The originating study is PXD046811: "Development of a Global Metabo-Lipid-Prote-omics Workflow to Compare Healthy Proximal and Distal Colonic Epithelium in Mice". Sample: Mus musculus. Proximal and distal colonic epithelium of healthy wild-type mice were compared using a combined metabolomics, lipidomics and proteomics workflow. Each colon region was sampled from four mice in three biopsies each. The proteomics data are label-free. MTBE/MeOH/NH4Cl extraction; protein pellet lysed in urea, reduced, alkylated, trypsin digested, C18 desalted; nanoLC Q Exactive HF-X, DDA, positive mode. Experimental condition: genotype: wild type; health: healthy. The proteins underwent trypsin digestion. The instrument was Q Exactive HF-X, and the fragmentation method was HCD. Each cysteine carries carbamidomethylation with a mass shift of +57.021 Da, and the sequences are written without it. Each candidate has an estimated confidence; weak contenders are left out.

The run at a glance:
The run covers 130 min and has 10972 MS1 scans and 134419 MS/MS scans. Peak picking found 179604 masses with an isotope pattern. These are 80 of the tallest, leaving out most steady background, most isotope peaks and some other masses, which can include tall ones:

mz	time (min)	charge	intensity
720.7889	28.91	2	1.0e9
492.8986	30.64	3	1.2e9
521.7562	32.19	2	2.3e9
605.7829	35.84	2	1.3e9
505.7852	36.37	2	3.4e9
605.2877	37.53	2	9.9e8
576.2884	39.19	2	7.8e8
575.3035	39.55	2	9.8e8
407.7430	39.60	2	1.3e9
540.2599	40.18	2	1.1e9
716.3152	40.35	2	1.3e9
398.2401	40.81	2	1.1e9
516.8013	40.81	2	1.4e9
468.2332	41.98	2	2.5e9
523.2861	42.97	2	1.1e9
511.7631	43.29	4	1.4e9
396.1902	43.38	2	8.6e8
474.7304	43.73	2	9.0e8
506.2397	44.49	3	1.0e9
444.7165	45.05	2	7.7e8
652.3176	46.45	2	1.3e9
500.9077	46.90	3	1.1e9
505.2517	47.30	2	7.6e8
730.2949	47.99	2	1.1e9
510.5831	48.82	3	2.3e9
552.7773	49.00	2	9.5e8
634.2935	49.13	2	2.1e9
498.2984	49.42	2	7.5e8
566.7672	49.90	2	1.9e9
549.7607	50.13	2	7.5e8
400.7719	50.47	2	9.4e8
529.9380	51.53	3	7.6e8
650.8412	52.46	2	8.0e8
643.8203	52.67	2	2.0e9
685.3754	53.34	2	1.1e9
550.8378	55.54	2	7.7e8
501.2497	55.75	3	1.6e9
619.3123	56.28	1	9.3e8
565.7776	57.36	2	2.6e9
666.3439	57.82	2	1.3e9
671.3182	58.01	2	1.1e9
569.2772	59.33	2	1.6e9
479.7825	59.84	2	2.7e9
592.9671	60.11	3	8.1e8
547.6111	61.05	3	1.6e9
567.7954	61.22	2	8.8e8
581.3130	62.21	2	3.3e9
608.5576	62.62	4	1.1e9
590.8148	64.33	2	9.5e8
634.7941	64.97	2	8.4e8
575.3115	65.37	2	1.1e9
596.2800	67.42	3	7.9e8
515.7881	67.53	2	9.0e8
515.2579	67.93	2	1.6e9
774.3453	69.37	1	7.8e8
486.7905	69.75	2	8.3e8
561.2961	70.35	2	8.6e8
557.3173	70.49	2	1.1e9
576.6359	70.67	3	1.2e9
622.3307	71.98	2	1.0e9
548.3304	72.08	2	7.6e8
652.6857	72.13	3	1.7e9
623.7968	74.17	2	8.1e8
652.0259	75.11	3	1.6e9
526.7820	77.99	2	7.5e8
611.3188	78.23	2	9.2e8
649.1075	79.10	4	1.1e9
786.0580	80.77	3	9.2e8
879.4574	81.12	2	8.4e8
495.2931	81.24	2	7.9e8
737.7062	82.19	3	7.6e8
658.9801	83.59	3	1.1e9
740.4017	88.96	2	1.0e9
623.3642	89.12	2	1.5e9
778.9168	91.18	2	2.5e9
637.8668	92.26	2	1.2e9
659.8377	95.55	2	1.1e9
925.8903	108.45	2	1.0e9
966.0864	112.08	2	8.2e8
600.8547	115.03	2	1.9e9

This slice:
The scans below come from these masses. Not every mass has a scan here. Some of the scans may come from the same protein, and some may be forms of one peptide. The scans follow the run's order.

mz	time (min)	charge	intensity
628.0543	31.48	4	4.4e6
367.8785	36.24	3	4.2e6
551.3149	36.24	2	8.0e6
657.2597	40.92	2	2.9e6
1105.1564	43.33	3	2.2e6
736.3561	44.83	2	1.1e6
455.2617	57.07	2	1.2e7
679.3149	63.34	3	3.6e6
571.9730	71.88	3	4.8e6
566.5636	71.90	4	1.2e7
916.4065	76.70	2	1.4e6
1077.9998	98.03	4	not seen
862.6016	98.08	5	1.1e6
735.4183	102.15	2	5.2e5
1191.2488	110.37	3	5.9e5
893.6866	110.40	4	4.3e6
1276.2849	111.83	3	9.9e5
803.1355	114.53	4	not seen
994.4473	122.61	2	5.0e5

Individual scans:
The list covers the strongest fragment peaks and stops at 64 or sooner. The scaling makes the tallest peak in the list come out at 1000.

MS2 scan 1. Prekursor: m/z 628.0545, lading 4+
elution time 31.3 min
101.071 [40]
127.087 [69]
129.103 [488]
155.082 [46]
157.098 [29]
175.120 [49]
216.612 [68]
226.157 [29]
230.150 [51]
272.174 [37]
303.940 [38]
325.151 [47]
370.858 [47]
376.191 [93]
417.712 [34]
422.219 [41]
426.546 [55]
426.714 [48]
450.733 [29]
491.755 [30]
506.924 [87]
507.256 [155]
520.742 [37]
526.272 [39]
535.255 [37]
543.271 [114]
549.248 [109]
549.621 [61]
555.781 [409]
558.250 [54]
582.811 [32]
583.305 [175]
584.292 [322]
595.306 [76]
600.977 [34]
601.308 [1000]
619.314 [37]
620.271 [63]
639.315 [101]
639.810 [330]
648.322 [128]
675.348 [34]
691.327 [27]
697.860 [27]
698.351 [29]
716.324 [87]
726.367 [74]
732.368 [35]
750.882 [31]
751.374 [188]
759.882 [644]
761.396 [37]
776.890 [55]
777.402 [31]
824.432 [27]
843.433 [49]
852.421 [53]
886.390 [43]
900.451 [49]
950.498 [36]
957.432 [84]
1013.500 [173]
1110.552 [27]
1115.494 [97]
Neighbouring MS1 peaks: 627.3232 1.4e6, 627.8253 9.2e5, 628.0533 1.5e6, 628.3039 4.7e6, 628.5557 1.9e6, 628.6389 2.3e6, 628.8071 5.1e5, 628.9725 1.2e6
Interpretation: GDTGAKGEP[Oxidation]GATGVQGPP[Oxidation]GPAGEEGKR
How sure: moderate
Other possibilities: none found
Source protein: Collagen alpha-1(I) chain (Col1a1, P11087), if the peptide is right
Fragment annotation: y11(2+) 555.781 | y13-NH3(2+) 639.810 | y12(2+) 584.292 | y10 1013.500 | y10(2+) 507.256 | y13(2+) 648.322 | b13-H2O(2+) 549.248 | y13-H2O(2+) 639.315 | b13 1115.494 | b8 716.324 | b11 957.432 | y15(2+) 726.367 | y16(2+) 776.890 | b13(2+) 558.250 | y9 900.451 | y1 175.120 | y8 843.433 | y11(3+) 370.858 | int(GPP[Oxidation]G) 325.151 | b10 886.390 | y8(2+) 422.219 | imm. Q 101.071 | b12-H2O(2+) 520.742 | y6 675.348 | y9(2+) 450.733 | y14(2+) 697.860 | b16-H2O(2+) 691.327 | y11 1110.552

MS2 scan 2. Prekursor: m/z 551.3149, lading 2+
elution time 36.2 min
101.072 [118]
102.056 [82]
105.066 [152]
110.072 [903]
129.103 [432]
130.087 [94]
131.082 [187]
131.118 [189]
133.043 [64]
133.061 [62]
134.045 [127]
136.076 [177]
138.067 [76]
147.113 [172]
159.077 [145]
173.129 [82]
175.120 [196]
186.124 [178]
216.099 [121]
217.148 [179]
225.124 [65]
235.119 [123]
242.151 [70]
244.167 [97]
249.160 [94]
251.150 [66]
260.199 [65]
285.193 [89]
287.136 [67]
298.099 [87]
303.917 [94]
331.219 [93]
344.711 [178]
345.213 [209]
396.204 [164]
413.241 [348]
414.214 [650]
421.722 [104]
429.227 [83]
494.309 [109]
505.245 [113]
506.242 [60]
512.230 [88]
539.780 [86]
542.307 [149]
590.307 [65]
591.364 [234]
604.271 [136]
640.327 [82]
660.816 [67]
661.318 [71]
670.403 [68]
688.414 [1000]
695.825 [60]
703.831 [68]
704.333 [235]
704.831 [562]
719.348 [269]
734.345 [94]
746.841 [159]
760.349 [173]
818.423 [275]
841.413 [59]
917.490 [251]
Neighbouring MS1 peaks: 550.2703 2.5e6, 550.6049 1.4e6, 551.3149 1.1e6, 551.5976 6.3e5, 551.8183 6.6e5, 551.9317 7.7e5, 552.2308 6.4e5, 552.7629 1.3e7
Interpretation: YLHPPPHLK
How sure: very strong
Other possibilities: none found
Source protein: Muscleblind-like protein 1 (Mbnl1, Q9JKP5) (or a close relative)
Fragment annotation: y6 688.414 | imm. H 110.072 | b3 414.214 | y1-H2O 129.103 | y7(2+) 413.241 | y5 591.364 | y6(2+) 344.711 | imm. Y 136.076 | y1 147.113 | b3-H2O 396.204 | p-H2O(2+) 542.307 | int(HP) 235.119 | y4 494.309 | b7(2+) 421.722 | a2 249.160 | y1-NH3 130.087 | int(HPPP) 429.227 | int(LH) 251.150 | b5-H2O 590.307 | y2 260.199

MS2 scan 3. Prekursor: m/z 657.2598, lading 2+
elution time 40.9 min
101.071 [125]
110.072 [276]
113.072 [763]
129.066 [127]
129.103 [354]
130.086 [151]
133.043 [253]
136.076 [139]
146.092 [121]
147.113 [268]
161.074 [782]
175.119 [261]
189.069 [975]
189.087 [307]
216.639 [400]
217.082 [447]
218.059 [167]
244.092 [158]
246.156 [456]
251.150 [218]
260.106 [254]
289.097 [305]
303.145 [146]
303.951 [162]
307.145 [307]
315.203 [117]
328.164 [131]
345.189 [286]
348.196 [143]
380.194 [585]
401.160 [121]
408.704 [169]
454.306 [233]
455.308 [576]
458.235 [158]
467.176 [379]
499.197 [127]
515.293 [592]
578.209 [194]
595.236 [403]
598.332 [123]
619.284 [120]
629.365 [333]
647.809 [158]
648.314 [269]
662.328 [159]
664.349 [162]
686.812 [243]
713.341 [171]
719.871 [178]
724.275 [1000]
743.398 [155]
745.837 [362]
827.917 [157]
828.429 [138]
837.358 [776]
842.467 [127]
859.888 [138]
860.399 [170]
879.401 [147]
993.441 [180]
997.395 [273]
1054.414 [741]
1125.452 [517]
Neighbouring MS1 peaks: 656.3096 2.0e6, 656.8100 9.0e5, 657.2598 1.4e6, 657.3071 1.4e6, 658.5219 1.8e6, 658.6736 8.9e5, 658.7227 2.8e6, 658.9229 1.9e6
Interpretation: GMAGCIEQCCK
How sure: very strong
Other possibilities: none found
Source protein: Sorting nexin-7 (Snx7, Q9CY18)
Fragment annotation: y5 724.275 | b2 189.069 | a2 161.074 | y6 837.358 | y8 1054.414 | y9 1125.452 | y4 595.236 | y3 467.176 | y1-H2O 129.103 | y2 307.145 | int(AGC) 289.097 | y7 997.395 | y1 147.113 | b3 260.106 | imm. C(cam) 133.043 | y4-NH3 578.209 | y1-NH3 130.086 | y7(2+) 499.197 | imm. Q 101.071

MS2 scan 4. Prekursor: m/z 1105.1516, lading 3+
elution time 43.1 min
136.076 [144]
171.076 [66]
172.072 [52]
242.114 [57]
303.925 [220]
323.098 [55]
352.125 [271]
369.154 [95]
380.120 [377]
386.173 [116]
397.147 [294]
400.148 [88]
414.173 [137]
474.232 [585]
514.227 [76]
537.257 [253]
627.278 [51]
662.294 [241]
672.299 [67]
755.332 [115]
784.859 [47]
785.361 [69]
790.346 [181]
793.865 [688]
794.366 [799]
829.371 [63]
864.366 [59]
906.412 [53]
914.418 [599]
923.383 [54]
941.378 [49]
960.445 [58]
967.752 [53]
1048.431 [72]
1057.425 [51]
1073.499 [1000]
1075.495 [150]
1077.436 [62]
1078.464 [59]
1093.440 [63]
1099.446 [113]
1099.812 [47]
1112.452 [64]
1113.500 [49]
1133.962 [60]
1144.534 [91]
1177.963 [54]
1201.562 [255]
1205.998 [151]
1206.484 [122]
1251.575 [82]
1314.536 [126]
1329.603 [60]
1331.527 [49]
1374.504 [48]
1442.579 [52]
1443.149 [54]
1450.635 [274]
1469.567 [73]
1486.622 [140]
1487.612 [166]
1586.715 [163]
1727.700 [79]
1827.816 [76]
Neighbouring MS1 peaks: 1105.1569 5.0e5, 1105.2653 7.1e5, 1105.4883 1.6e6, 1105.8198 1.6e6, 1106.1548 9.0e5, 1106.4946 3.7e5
Interpretation: GNNGAPGNDGAKGDT[Phospho]GAPGAPGSQGAPGLQGMP[Oxidation]GER
How sure: weak
Other possibilities: none found
Source protein: Collagen alpha-1(I) chain (Col1a1, P11087), if the peptide is right
Fragment annotation: y4 474.232 | b5-NH3 397.147 | y31(2+) 1450.635 | y6 662.294 | y7 790.346 | b28(2+) 1205.998 | b5 414.173 | b25(2+) 1093.440 | y9 960.445 | int(PGS) 242.114 | b2 172.072

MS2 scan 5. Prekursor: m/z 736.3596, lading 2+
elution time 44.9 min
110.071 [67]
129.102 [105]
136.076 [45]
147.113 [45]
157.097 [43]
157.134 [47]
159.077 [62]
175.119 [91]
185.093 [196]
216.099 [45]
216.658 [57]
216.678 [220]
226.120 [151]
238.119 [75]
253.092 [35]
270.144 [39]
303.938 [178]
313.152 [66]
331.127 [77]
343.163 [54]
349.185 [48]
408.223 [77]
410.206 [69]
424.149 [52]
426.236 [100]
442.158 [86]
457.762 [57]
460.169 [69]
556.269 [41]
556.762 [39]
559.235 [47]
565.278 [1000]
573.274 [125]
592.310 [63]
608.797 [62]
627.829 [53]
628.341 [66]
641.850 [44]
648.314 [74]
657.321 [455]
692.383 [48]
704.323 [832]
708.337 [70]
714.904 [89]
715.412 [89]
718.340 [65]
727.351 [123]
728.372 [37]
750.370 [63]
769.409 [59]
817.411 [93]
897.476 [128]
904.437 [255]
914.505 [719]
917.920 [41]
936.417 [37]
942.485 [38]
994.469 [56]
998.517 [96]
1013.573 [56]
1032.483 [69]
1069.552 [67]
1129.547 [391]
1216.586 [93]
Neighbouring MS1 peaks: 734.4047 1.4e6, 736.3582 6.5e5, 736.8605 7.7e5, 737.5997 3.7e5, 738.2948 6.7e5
Interpretation: GTPSPQSIPEESSR
How sure: very strong
Other possibilities: none found
Source protein: Kinesin-like protein KIF13A (Kif13a, Q9EQW7)
Fragment annotation: y10(2+) 565.278 | y6 704.323 | y12(2+) 657.321 | y10 1129.547 | y8 904.437 | int(PS) 185.093 | int(PQ) 226.120 | p-H2O(2+) 727.351 | int(PQSI) 426.236 | y11 1216.586 | y7 817.411 | y1 175.119 | b3-H2O 238.119 | y12-H2O(2+) 648.314 | int(PSPQ) 410.206 | y9 1032.483 | int(SPQ) 313.152 | b8-H2O 750.370 | b2 159.077 | y11(2+) 608.797 | b10 994.469 | b4 343.163 | y3 349.185 | int(QS) 216.099 | int(PS-CO) 157.097 | y10-H2O(2+) 556.269 | y10-NH3(2+) 556.762
Looks chimeric with: EDSQVPATQTLQR, charge 2, m/z 736.87; its peaks: b4 460.169 | b5 559.235 | y8 914.505 | y9 1013.573

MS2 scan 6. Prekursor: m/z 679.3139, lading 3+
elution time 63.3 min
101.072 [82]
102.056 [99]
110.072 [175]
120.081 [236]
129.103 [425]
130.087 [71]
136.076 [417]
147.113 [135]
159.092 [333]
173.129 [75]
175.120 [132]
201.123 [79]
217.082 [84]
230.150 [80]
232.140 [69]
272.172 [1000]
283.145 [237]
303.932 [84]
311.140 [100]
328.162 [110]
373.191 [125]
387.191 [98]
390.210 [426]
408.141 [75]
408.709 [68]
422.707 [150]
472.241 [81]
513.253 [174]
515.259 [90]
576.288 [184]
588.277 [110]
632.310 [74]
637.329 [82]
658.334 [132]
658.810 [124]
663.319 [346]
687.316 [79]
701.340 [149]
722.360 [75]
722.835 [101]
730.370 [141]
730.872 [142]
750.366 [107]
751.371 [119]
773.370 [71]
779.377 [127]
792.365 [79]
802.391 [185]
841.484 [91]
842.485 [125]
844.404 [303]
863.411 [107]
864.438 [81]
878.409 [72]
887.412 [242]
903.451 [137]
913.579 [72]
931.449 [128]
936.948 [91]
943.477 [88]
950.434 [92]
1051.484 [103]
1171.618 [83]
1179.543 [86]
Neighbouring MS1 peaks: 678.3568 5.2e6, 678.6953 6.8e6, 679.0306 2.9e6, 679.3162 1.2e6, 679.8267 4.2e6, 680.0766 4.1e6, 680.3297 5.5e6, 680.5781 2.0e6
Interpretation: YFLNHNDQTTTWQDPR
How sure: strong
Other possibilities: none found
Source protein: Transcriptional coactivator YAP1 (Yap1, P46938)
Fragment annotation: y2 272.172 | imm. Y 136.076 | imm. W 159.092 | a2 283.145 | imm. F 120.081 | y6 802.391 | imm. H 110.072 | y5 701.340 | y7 903.451 | y1 175.120 | y14(2+) 863.411 | b2 311.140 | y15(2+) 936.948 | y4 515.259 | imm. Q 101.072
Looks chimeric with: NNRQPYAVSELAGHQTSAESWGTGR, charge 4, m/z 679.83; its peaks: y2 232.140 | y4 390.210 | b4 513.253 | y5 576.288 | b6 773.370 | y7 792.365 | b8 943.477 | y9 950.434 | y10 1051.484 | y11 1179.543

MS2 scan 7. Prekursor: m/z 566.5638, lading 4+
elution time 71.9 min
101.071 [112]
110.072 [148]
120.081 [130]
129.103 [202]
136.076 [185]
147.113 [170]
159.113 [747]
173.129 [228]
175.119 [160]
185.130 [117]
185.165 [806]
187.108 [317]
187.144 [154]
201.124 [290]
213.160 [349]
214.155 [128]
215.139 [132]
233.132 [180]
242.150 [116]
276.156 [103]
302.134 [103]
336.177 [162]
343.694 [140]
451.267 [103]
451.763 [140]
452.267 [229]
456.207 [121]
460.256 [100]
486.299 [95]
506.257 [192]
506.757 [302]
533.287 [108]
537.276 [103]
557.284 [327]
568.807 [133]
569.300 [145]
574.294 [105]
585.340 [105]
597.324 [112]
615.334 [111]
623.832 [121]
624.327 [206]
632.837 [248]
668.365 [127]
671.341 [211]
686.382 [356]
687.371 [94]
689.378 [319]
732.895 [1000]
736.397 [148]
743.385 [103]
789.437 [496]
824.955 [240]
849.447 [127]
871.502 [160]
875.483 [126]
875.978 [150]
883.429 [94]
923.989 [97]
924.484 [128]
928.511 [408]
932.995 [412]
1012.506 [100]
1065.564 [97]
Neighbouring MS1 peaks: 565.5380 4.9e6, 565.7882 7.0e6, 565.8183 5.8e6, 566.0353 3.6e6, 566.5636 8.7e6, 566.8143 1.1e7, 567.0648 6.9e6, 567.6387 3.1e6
Interpretation: VLSVDTALSIQAHPNKELAEK
How sure: very strong
Other possibilities: none found
Source protein: Mannose-6-phosphate isomerase (Mpi, Q924M7)
Fragment annotation: y13(2+) 732.895 | a2 185.165 | int(SV-CO) 159.113 | y14(2+) 789.437 | y17(2+) 932.995 | y8 928.511 | b7 686.382 | b2 213.160 | y12(2+) 689.378 | int(SV) 187.108 | int(LS) 201.124 | y11(2+) 632.837 | y15(2+) 824.955 | int(LS-CO) 173.129 | y11-NH3(2+) 624.327 | y1-H2O 129.103 | y1 147.113 | y16(2+) M+1 875.978 | imm. H 110.072 | y10(2+) 568.807 | int(IQ-CO) 214.155 | y17-NH3(2+) 924.484 | b13(2+) 668.365 | y16(2+) 875.483 | y11-H2O(2+) 623.832 | int(AL) 185.130 | int(IQ) 242.150 | imm. Q 101.071 | b6-H2O 597.324 | b6 615.334 | y9(2+) 533.287 | int(SVD) 302.134 | y2 276.156 | y17-H2O(2+) 923.989 | y9 1065.564

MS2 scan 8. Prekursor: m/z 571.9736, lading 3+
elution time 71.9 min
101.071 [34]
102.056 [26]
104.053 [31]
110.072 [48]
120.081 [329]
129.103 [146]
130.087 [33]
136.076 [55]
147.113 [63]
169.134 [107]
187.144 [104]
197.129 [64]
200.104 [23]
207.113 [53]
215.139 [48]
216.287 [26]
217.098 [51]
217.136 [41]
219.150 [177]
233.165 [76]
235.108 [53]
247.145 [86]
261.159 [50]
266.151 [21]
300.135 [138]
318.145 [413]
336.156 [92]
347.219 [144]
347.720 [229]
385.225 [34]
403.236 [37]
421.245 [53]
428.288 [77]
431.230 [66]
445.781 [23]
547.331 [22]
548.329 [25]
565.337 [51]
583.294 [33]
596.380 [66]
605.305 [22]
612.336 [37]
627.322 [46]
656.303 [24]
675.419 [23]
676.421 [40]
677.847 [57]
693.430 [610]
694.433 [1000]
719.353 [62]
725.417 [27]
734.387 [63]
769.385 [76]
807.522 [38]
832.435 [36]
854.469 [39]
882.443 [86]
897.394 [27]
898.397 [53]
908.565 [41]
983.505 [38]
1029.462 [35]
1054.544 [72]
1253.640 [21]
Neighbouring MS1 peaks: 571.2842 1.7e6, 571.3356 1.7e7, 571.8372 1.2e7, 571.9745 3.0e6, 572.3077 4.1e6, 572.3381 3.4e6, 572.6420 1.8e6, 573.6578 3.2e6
Interpretation: VFLTAQAEELSSYKK
How sure: very strong
Other possibilities: none found
Source protein: Sorting nexin-7 (Snx7, Q9CY18)
Fragment annotation: imm. F 120.081 | a2 219.150 | y1-H2O 129.103 | b2 247.145 | y9 1054.544 | y1 147.113 | y13(2+) 734.387 | y12(2+) 677.847 | imm. Y 136.076 | y3-NH3 421.245 | y11(2+) 627.322 | y7 854.469 | y8 983.505 | y5 612.336 | imm. Q 101.071 | y1-NH3 130.087 | y10-NH3(2+) 583.294 | y6 725.417 | imm. E 102.056 | y11 1253.640
Looks chimeric with: FSTIPPAPLAK, charge 2, m/z 571.33; its peaks: b2 235.108 | b3 336.156 | y4 428.288 | y6 596.380 | y7 693.430

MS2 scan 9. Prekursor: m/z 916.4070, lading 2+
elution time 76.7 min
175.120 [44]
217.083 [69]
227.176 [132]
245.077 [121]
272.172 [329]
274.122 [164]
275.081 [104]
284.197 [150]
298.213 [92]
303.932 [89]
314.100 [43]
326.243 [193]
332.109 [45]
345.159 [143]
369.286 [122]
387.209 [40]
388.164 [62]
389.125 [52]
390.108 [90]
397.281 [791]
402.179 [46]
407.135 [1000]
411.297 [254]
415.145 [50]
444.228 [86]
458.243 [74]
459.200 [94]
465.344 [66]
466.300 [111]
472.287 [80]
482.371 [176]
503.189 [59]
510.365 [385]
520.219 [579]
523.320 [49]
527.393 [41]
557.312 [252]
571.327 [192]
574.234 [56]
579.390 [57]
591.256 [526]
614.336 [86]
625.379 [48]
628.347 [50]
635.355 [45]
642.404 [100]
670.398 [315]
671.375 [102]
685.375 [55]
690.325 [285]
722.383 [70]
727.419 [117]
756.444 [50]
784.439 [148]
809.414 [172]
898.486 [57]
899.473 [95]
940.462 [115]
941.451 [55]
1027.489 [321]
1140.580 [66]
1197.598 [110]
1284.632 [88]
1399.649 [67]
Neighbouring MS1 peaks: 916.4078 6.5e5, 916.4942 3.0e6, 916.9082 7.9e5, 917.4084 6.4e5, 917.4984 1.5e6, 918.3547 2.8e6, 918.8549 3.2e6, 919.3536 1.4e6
Interpretation: DESTDSGLSMSSYSIPR
How sure: very strong
Other possibilities: none found
Source protein: Transcriptional coactivator YAP1 (Yap1, P46938)
Fragment annotation: y2 272.172 | y9 1027.489 | y7 809.414 | b2 245.077 | y8 940.462 | y11 1197.598 | y12 1284.632 | y4 472.287 | y6 722.383 | a2 217.083 | y13 1399.649 | y10 1140.580 | b4-H2O 415.145 | b3 332.109 | y5 635.355 | y1 175.120 | b3-H2O 314.100

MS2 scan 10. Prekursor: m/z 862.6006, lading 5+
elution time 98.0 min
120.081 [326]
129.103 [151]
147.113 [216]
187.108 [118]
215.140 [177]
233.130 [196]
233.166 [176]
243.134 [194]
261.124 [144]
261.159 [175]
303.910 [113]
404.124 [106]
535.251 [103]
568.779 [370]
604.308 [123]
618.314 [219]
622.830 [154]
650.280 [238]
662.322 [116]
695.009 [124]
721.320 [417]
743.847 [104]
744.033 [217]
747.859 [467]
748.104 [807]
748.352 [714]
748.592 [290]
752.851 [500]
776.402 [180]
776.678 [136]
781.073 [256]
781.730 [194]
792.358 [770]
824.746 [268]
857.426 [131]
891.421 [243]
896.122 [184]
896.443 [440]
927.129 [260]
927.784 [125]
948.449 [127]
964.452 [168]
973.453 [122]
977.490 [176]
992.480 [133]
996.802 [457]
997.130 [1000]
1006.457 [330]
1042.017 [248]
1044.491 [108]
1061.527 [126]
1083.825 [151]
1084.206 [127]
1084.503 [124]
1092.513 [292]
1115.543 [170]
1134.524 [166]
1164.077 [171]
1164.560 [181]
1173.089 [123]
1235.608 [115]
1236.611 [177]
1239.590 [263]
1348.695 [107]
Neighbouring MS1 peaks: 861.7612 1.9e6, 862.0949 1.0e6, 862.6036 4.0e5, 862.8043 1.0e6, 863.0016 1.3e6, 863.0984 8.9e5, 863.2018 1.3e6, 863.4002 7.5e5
Interpretation: M[Oxidation]IKPFFHSLCDKYSNVVFLEVDVDDCQDVAADCEVK
How sure: strong
Other possibilities: none found
Source protein: Thioredoxin (Txn, P10639)
Fragment annotation: y7 792.358 | y6 721.320 | y9 1006.457 | imm. F 120.081 | b20(3+) 824.746 | b17(2+) 1042.017 | y8 891.421 | y5 650.280 | b18(3+) 744.033 | y1 147.113 | a2 233.130 | b19(3+) 781.730 | b22(3+) 896.122 | b20(2+) 1236.611 | b18(2+) 1115.543 | y10 1134.524 | y1-H2O 129.103 | b2 261.124 | b16(2+) 992.480 | b17(3+) 695.009 | int(DCQ) 404.124 | y4 535.251

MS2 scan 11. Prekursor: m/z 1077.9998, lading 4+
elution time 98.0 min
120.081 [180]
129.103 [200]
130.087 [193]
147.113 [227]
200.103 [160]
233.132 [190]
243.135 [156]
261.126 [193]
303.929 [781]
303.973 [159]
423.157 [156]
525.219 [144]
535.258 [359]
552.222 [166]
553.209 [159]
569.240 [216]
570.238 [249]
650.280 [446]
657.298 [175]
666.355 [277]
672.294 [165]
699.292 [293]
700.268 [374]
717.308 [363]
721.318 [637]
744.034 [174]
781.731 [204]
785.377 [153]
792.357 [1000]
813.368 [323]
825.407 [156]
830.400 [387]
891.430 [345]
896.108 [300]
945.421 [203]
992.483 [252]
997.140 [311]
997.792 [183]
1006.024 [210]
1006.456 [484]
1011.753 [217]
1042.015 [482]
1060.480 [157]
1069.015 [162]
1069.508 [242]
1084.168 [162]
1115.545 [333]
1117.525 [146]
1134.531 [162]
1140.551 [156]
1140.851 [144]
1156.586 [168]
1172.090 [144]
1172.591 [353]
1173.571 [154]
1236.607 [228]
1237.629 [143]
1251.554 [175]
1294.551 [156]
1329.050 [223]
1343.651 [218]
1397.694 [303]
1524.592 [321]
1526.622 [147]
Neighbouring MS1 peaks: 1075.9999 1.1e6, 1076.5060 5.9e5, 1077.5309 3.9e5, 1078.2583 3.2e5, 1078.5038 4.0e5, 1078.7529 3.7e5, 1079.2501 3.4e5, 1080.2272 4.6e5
Same neutral mass as scan 10, at another charge and at about the same time. The peaks in common include scan 10's y1, y4, y5, y6, y7, y8, y9 and y10.
Interpretation: M[Oxidation]IKPFFHSLCDKYSNVVFLEVDVDDCQDVAADCEVK
How sure: strong
Other possibilities: none found
Source protein: Thioredoxin (Txn, P10639)
Fragment annotation: y7 792.357 | y6 721.318 | y9 1006.456 | b17(2+) 1042.015 | y5 650.280 | y4 535.258 | b19(2+) M+1 1172.591 | y8 891.430 | b18(2+) 1115.545 | y13 1524.592 | b22(3+) 896.108 | b16(2+) 992.483 | b20(2+) 1236.607 | y1 147.113 | b22(2+) 1343.651 | b19(3+) 781.731 | y1-H2O 129.103 | b2 261.126 | y1-NH3 130.087 | a2 233.132 | imm. F 120.081 | b18(3+) 744.034 | y10 1134.531 | int(LE) 243.135 | y11 1294.551 | b19(2+) 1172.090

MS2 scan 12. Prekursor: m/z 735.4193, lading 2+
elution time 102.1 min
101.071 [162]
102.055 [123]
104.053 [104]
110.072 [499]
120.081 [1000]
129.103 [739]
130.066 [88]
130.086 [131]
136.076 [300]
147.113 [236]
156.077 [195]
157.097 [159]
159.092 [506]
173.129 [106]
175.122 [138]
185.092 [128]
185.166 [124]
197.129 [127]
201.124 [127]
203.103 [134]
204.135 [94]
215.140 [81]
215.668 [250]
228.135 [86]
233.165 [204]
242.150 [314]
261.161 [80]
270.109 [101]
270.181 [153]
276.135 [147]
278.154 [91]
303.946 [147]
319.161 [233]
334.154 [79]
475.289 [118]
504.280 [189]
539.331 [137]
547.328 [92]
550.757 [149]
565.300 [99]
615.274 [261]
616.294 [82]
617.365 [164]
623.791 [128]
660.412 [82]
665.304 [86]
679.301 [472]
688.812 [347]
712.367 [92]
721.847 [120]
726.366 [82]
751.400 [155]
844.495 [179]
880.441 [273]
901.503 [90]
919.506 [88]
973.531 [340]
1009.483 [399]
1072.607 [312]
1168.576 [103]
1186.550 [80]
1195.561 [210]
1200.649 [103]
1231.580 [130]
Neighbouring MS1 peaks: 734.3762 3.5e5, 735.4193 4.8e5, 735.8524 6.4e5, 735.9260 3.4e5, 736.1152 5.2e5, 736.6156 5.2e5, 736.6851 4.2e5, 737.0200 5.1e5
Interpretation: GVLQVENILSLER
How sure: very strong
Other possibilities: none found
Source protein: Kinesin-like protein KIF13A (Kif13a, Q9EQW7)
Fragment annotation: a2 129.103 | y8 973.531 | y9 1072.607 | y4 504.280 | y7 844.495 | y5 617.365 | imm. Q 101.071 | b2 157.097 | b3 270.181 | y1 175.122 | imm. E 102.055 | y10 1200.649
Looks chimeric with: AGFWEEFESLQK, charge 2, m/z 735.85; its peaks: y1 147.113 | b3 276.135 | y4 475.289 | y6 751.400 | y7 880.441 | y8 1009.483 | y9 1195.561

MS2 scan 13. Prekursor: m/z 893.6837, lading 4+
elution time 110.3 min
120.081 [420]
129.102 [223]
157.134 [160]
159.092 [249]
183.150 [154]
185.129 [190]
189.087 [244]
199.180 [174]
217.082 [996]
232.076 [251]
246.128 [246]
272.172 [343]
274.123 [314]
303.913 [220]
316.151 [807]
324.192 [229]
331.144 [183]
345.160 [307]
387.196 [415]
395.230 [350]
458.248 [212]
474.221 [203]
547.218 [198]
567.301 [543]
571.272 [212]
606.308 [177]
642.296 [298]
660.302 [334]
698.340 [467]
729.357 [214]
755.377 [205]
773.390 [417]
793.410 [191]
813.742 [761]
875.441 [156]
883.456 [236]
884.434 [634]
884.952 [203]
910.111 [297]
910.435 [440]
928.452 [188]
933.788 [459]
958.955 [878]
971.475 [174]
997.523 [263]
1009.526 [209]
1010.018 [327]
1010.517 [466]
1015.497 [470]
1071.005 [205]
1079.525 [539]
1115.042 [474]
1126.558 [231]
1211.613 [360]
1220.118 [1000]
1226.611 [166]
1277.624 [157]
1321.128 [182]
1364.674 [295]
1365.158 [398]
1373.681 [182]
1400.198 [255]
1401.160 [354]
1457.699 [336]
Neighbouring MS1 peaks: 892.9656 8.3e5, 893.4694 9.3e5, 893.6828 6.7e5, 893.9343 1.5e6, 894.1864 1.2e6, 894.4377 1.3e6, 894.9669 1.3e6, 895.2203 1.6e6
Interpretation: SEVACLLASSDPLAQISEDKPYAELWMGTHPR
How sure: very strong
Other possibilities: none found
Source protein: Mannose-6-phosphate isomerase (Mpi, Q924M7)
Fragment annotation: y21(2+) 1220.118 | b2 217.082 | y16(2+) 958.955 | b3 316.151 | y21(3+) 813.742 | y7 884.434 | y5 567.301 | y18(2+) 1079.525 | y19(2+) 1115.042 | y17(2+) 1015.497 | y6 698.340 | y25(3+) 933.788 | b7 773.390 | y21-NH3(2+) 1211.613 | y2 272.172 | y12 1457.699 | b6 660.302 | int(CL) 274.123 | int(ACL) 345.160 | b6-H2O 642.296 | y24(3+) 910.111 | y24(2+) 1364.674 | y8 997.523 | y25(2+) 1400.198 | int(AC) 232.076 | imm. W 159.092 | int(CL-CO) 246.128 | a2 189.087 | y9 1126.558 | y12(2+) 729.357 | int(ACLL) 458.248 | y18-NH3(2+) 1071.005 | b7-H2O 755.377 | b5 547.218 | y13(2+) 793.410 | int(LA) 185.129 | int(VAC) 331.144 | y23(2+) 1321.128 | y26(3+) 971.475 | int(LA-CO) 157.134 | y22(2+) 1277.624

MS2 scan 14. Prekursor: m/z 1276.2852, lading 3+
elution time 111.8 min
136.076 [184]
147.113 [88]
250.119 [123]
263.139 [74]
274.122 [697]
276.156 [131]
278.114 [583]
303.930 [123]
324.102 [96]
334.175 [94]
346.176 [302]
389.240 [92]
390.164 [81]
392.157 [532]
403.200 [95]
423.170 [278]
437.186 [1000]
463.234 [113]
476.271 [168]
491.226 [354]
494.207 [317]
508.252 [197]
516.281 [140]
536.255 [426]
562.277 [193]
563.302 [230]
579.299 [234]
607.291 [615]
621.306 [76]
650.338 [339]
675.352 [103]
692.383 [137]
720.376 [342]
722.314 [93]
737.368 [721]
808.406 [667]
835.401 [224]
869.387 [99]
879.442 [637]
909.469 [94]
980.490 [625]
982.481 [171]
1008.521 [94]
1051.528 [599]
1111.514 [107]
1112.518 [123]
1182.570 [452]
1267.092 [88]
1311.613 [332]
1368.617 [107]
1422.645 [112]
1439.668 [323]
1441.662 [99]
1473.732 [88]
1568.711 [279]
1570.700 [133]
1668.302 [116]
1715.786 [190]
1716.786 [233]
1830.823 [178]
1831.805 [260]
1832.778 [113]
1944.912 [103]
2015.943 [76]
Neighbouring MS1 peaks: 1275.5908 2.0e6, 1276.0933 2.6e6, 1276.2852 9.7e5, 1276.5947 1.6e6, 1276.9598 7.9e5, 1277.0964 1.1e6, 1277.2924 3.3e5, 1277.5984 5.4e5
Interpretation: NYNVPYEPDSVVMAEAPVGVETDLIDVGFTDDVKK isolated at M+1
How sure: weak
Other possibilities: none found
Source protein: IST1 homolog (Ist1, Q9CX00), if the peptide is right
Fragment annotation: b2 278.114 | b3 392.157 | b4 491.226 | y10(2+) 562.277 | imm. Y 136.076 | a2 250.119 | y31(2+) 1668.302 | y8 909.469 | y9 1008.521 | y1 147.113 | y28(2+) 1473.732

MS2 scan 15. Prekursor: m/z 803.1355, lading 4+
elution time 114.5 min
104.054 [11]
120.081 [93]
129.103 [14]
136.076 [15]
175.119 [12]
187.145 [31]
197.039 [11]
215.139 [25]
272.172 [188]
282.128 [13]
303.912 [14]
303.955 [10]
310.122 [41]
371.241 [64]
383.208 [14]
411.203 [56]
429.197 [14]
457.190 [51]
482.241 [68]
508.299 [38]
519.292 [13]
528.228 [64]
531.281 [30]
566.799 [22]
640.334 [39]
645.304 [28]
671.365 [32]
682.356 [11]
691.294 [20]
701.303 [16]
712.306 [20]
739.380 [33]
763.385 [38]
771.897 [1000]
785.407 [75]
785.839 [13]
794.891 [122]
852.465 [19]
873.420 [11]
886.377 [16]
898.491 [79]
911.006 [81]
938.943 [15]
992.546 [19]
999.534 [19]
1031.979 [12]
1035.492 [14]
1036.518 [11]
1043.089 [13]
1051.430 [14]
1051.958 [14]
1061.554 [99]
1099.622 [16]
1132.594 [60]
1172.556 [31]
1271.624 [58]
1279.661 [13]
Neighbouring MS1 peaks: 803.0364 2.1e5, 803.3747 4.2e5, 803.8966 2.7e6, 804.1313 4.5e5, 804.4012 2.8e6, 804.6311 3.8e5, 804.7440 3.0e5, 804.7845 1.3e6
Interpretation: unidentified

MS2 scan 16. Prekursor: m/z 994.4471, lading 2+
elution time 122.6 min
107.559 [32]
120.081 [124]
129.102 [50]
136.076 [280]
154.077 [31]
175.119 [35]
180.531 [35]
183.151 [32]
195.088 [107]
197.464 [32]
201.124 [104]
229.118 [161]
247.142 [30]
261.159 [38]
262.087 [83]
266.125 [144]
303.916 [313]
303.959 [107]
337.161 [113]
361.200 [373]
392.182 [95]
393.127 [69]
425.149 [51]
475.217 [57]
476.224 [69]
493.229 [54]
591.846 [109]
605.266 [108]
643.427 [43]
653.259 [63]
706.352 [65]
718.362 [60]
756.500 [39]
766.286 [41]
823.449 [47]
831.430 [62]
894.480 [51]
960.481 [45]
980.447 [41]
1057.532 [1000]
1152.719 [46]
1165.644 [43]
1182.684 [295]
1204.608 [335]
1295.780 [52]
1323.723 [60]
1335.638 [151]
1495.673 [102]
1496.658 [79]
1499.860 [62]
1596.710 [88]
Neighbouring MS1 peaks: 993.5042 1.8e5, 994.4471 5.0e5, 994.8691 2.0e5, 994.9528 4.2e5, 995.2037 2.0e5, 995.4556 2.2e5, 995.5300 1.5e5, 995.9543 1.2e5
Interpretation: DLYTCMFPELIEDWR
How sure: very strong
Other possibilities: none found
Source protein: Sialate O-acetylesterase (Siae, P70665)
Fragment annotation: y8 1057.532 | y2 361.200 | y9 1204.608 | imm. Y 136.076 | b2 229.118 | y10 1335.638 | imm. F 120.081 | y4 605.266 | a2 201.124 | y11 1495.673 | b3 392.182 | y12 1596.710 | int(TC) 262.087 | int(TCM) 393.127 | y3 476.224 | b5 653.259 | y6 831.430 | y5 718.362 | b4-H2O 475.217 | b4 493.229 | int(YTC) 425.149 | y7 960.481 | b6-H2O 766.286 | y1 175.119

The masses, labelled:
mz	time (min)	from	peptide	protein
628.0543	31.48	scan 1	GDTGAKGEP[Oxidation]GATGVQGPP[Oxidation]GPAGEEGKR (uncertain)	Col1a1, if the peptide is right
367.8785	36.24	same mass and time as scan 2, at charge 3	YLHPPPHLK	Mbnl1 (or a close relative)
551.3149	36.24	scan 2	YLHPPPHLK	Mbnl1 (or a close relative)
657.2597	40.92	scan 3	GMAGCIEQCCK	Snx7
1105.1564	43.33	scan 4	GNNGAPGNDGAKGDT[Phospho]GAPGAPGSQGAPGLQGMP[Oxidation]GER (uncertain)	Col1a1, if the peptide is right
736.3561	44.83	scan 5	GTPSPQSIPEESSR	Kif13a
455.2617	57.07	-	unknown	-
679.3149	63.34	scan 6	YFLNHNDQTTTWQDPR	Yap1
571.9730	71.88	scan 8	VFLTAQAEELSSYKK	Snx7
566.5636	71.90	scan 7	VLSVDTALSIQAHPNKELAEK	Mpi
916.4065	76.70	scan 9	DESTDSGLSMSSYSIPR	Yap1
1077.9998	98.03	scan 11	M[Oxidation]IKPFFHSLCDKYSNVVFLEVDVDDCQDVAADCEVK	Txn
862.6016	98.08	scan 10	M[Oxidation]IKPFFHSLCDKYSNVVFLEVDVDDCQDVAADCEVK	Txn
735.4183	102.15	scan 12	GVLQVENILSLER	Kif13a
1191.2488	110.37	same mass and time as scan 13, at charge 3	SEVACLLASSDPLAQISEDKPYAELWMGTHPR	Mpi
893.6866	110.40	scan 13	SEVACLLASSDPLAQISEDKPYAELWMGTHPR	Mpi
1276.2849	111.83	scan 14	NYNVPYEPDSVVMAEAPVGVETDLIDVGFTDDVKK isolated at M+1 (uncertain)	Ist1, if the peptide is right
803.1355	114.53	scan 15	unknown	-
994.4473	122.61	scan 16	DLYTCMFPELIEDWR	Siae

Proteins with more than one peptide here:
- Scans 3 and 8: 2 peptides of Sorting nexin-7 (Snx7, Q9CY18). These scans cover residues 142-156 and 244-254 of its 387 residues.
- Scans 5 and 12: 2 peptides of Kinesin-like protein KIF13A (Kif13a, Q9EQW7). These scans cover residues 1336-1348 and 1630-1643 of its 1749 residues.
- Scans 6 and 9: 2 peptides of Transcriptional coactivator YAP1 (Yap1, P46938). These scans cover residues 173-188 and 380-396 of its 488 residues.
- Scans 7 and 13: 2 peptides of Mannose-6-phosphate isomerase (Mpi, Q924M7). These scans cover residues 25-56 and 100-120 of its 423 residues.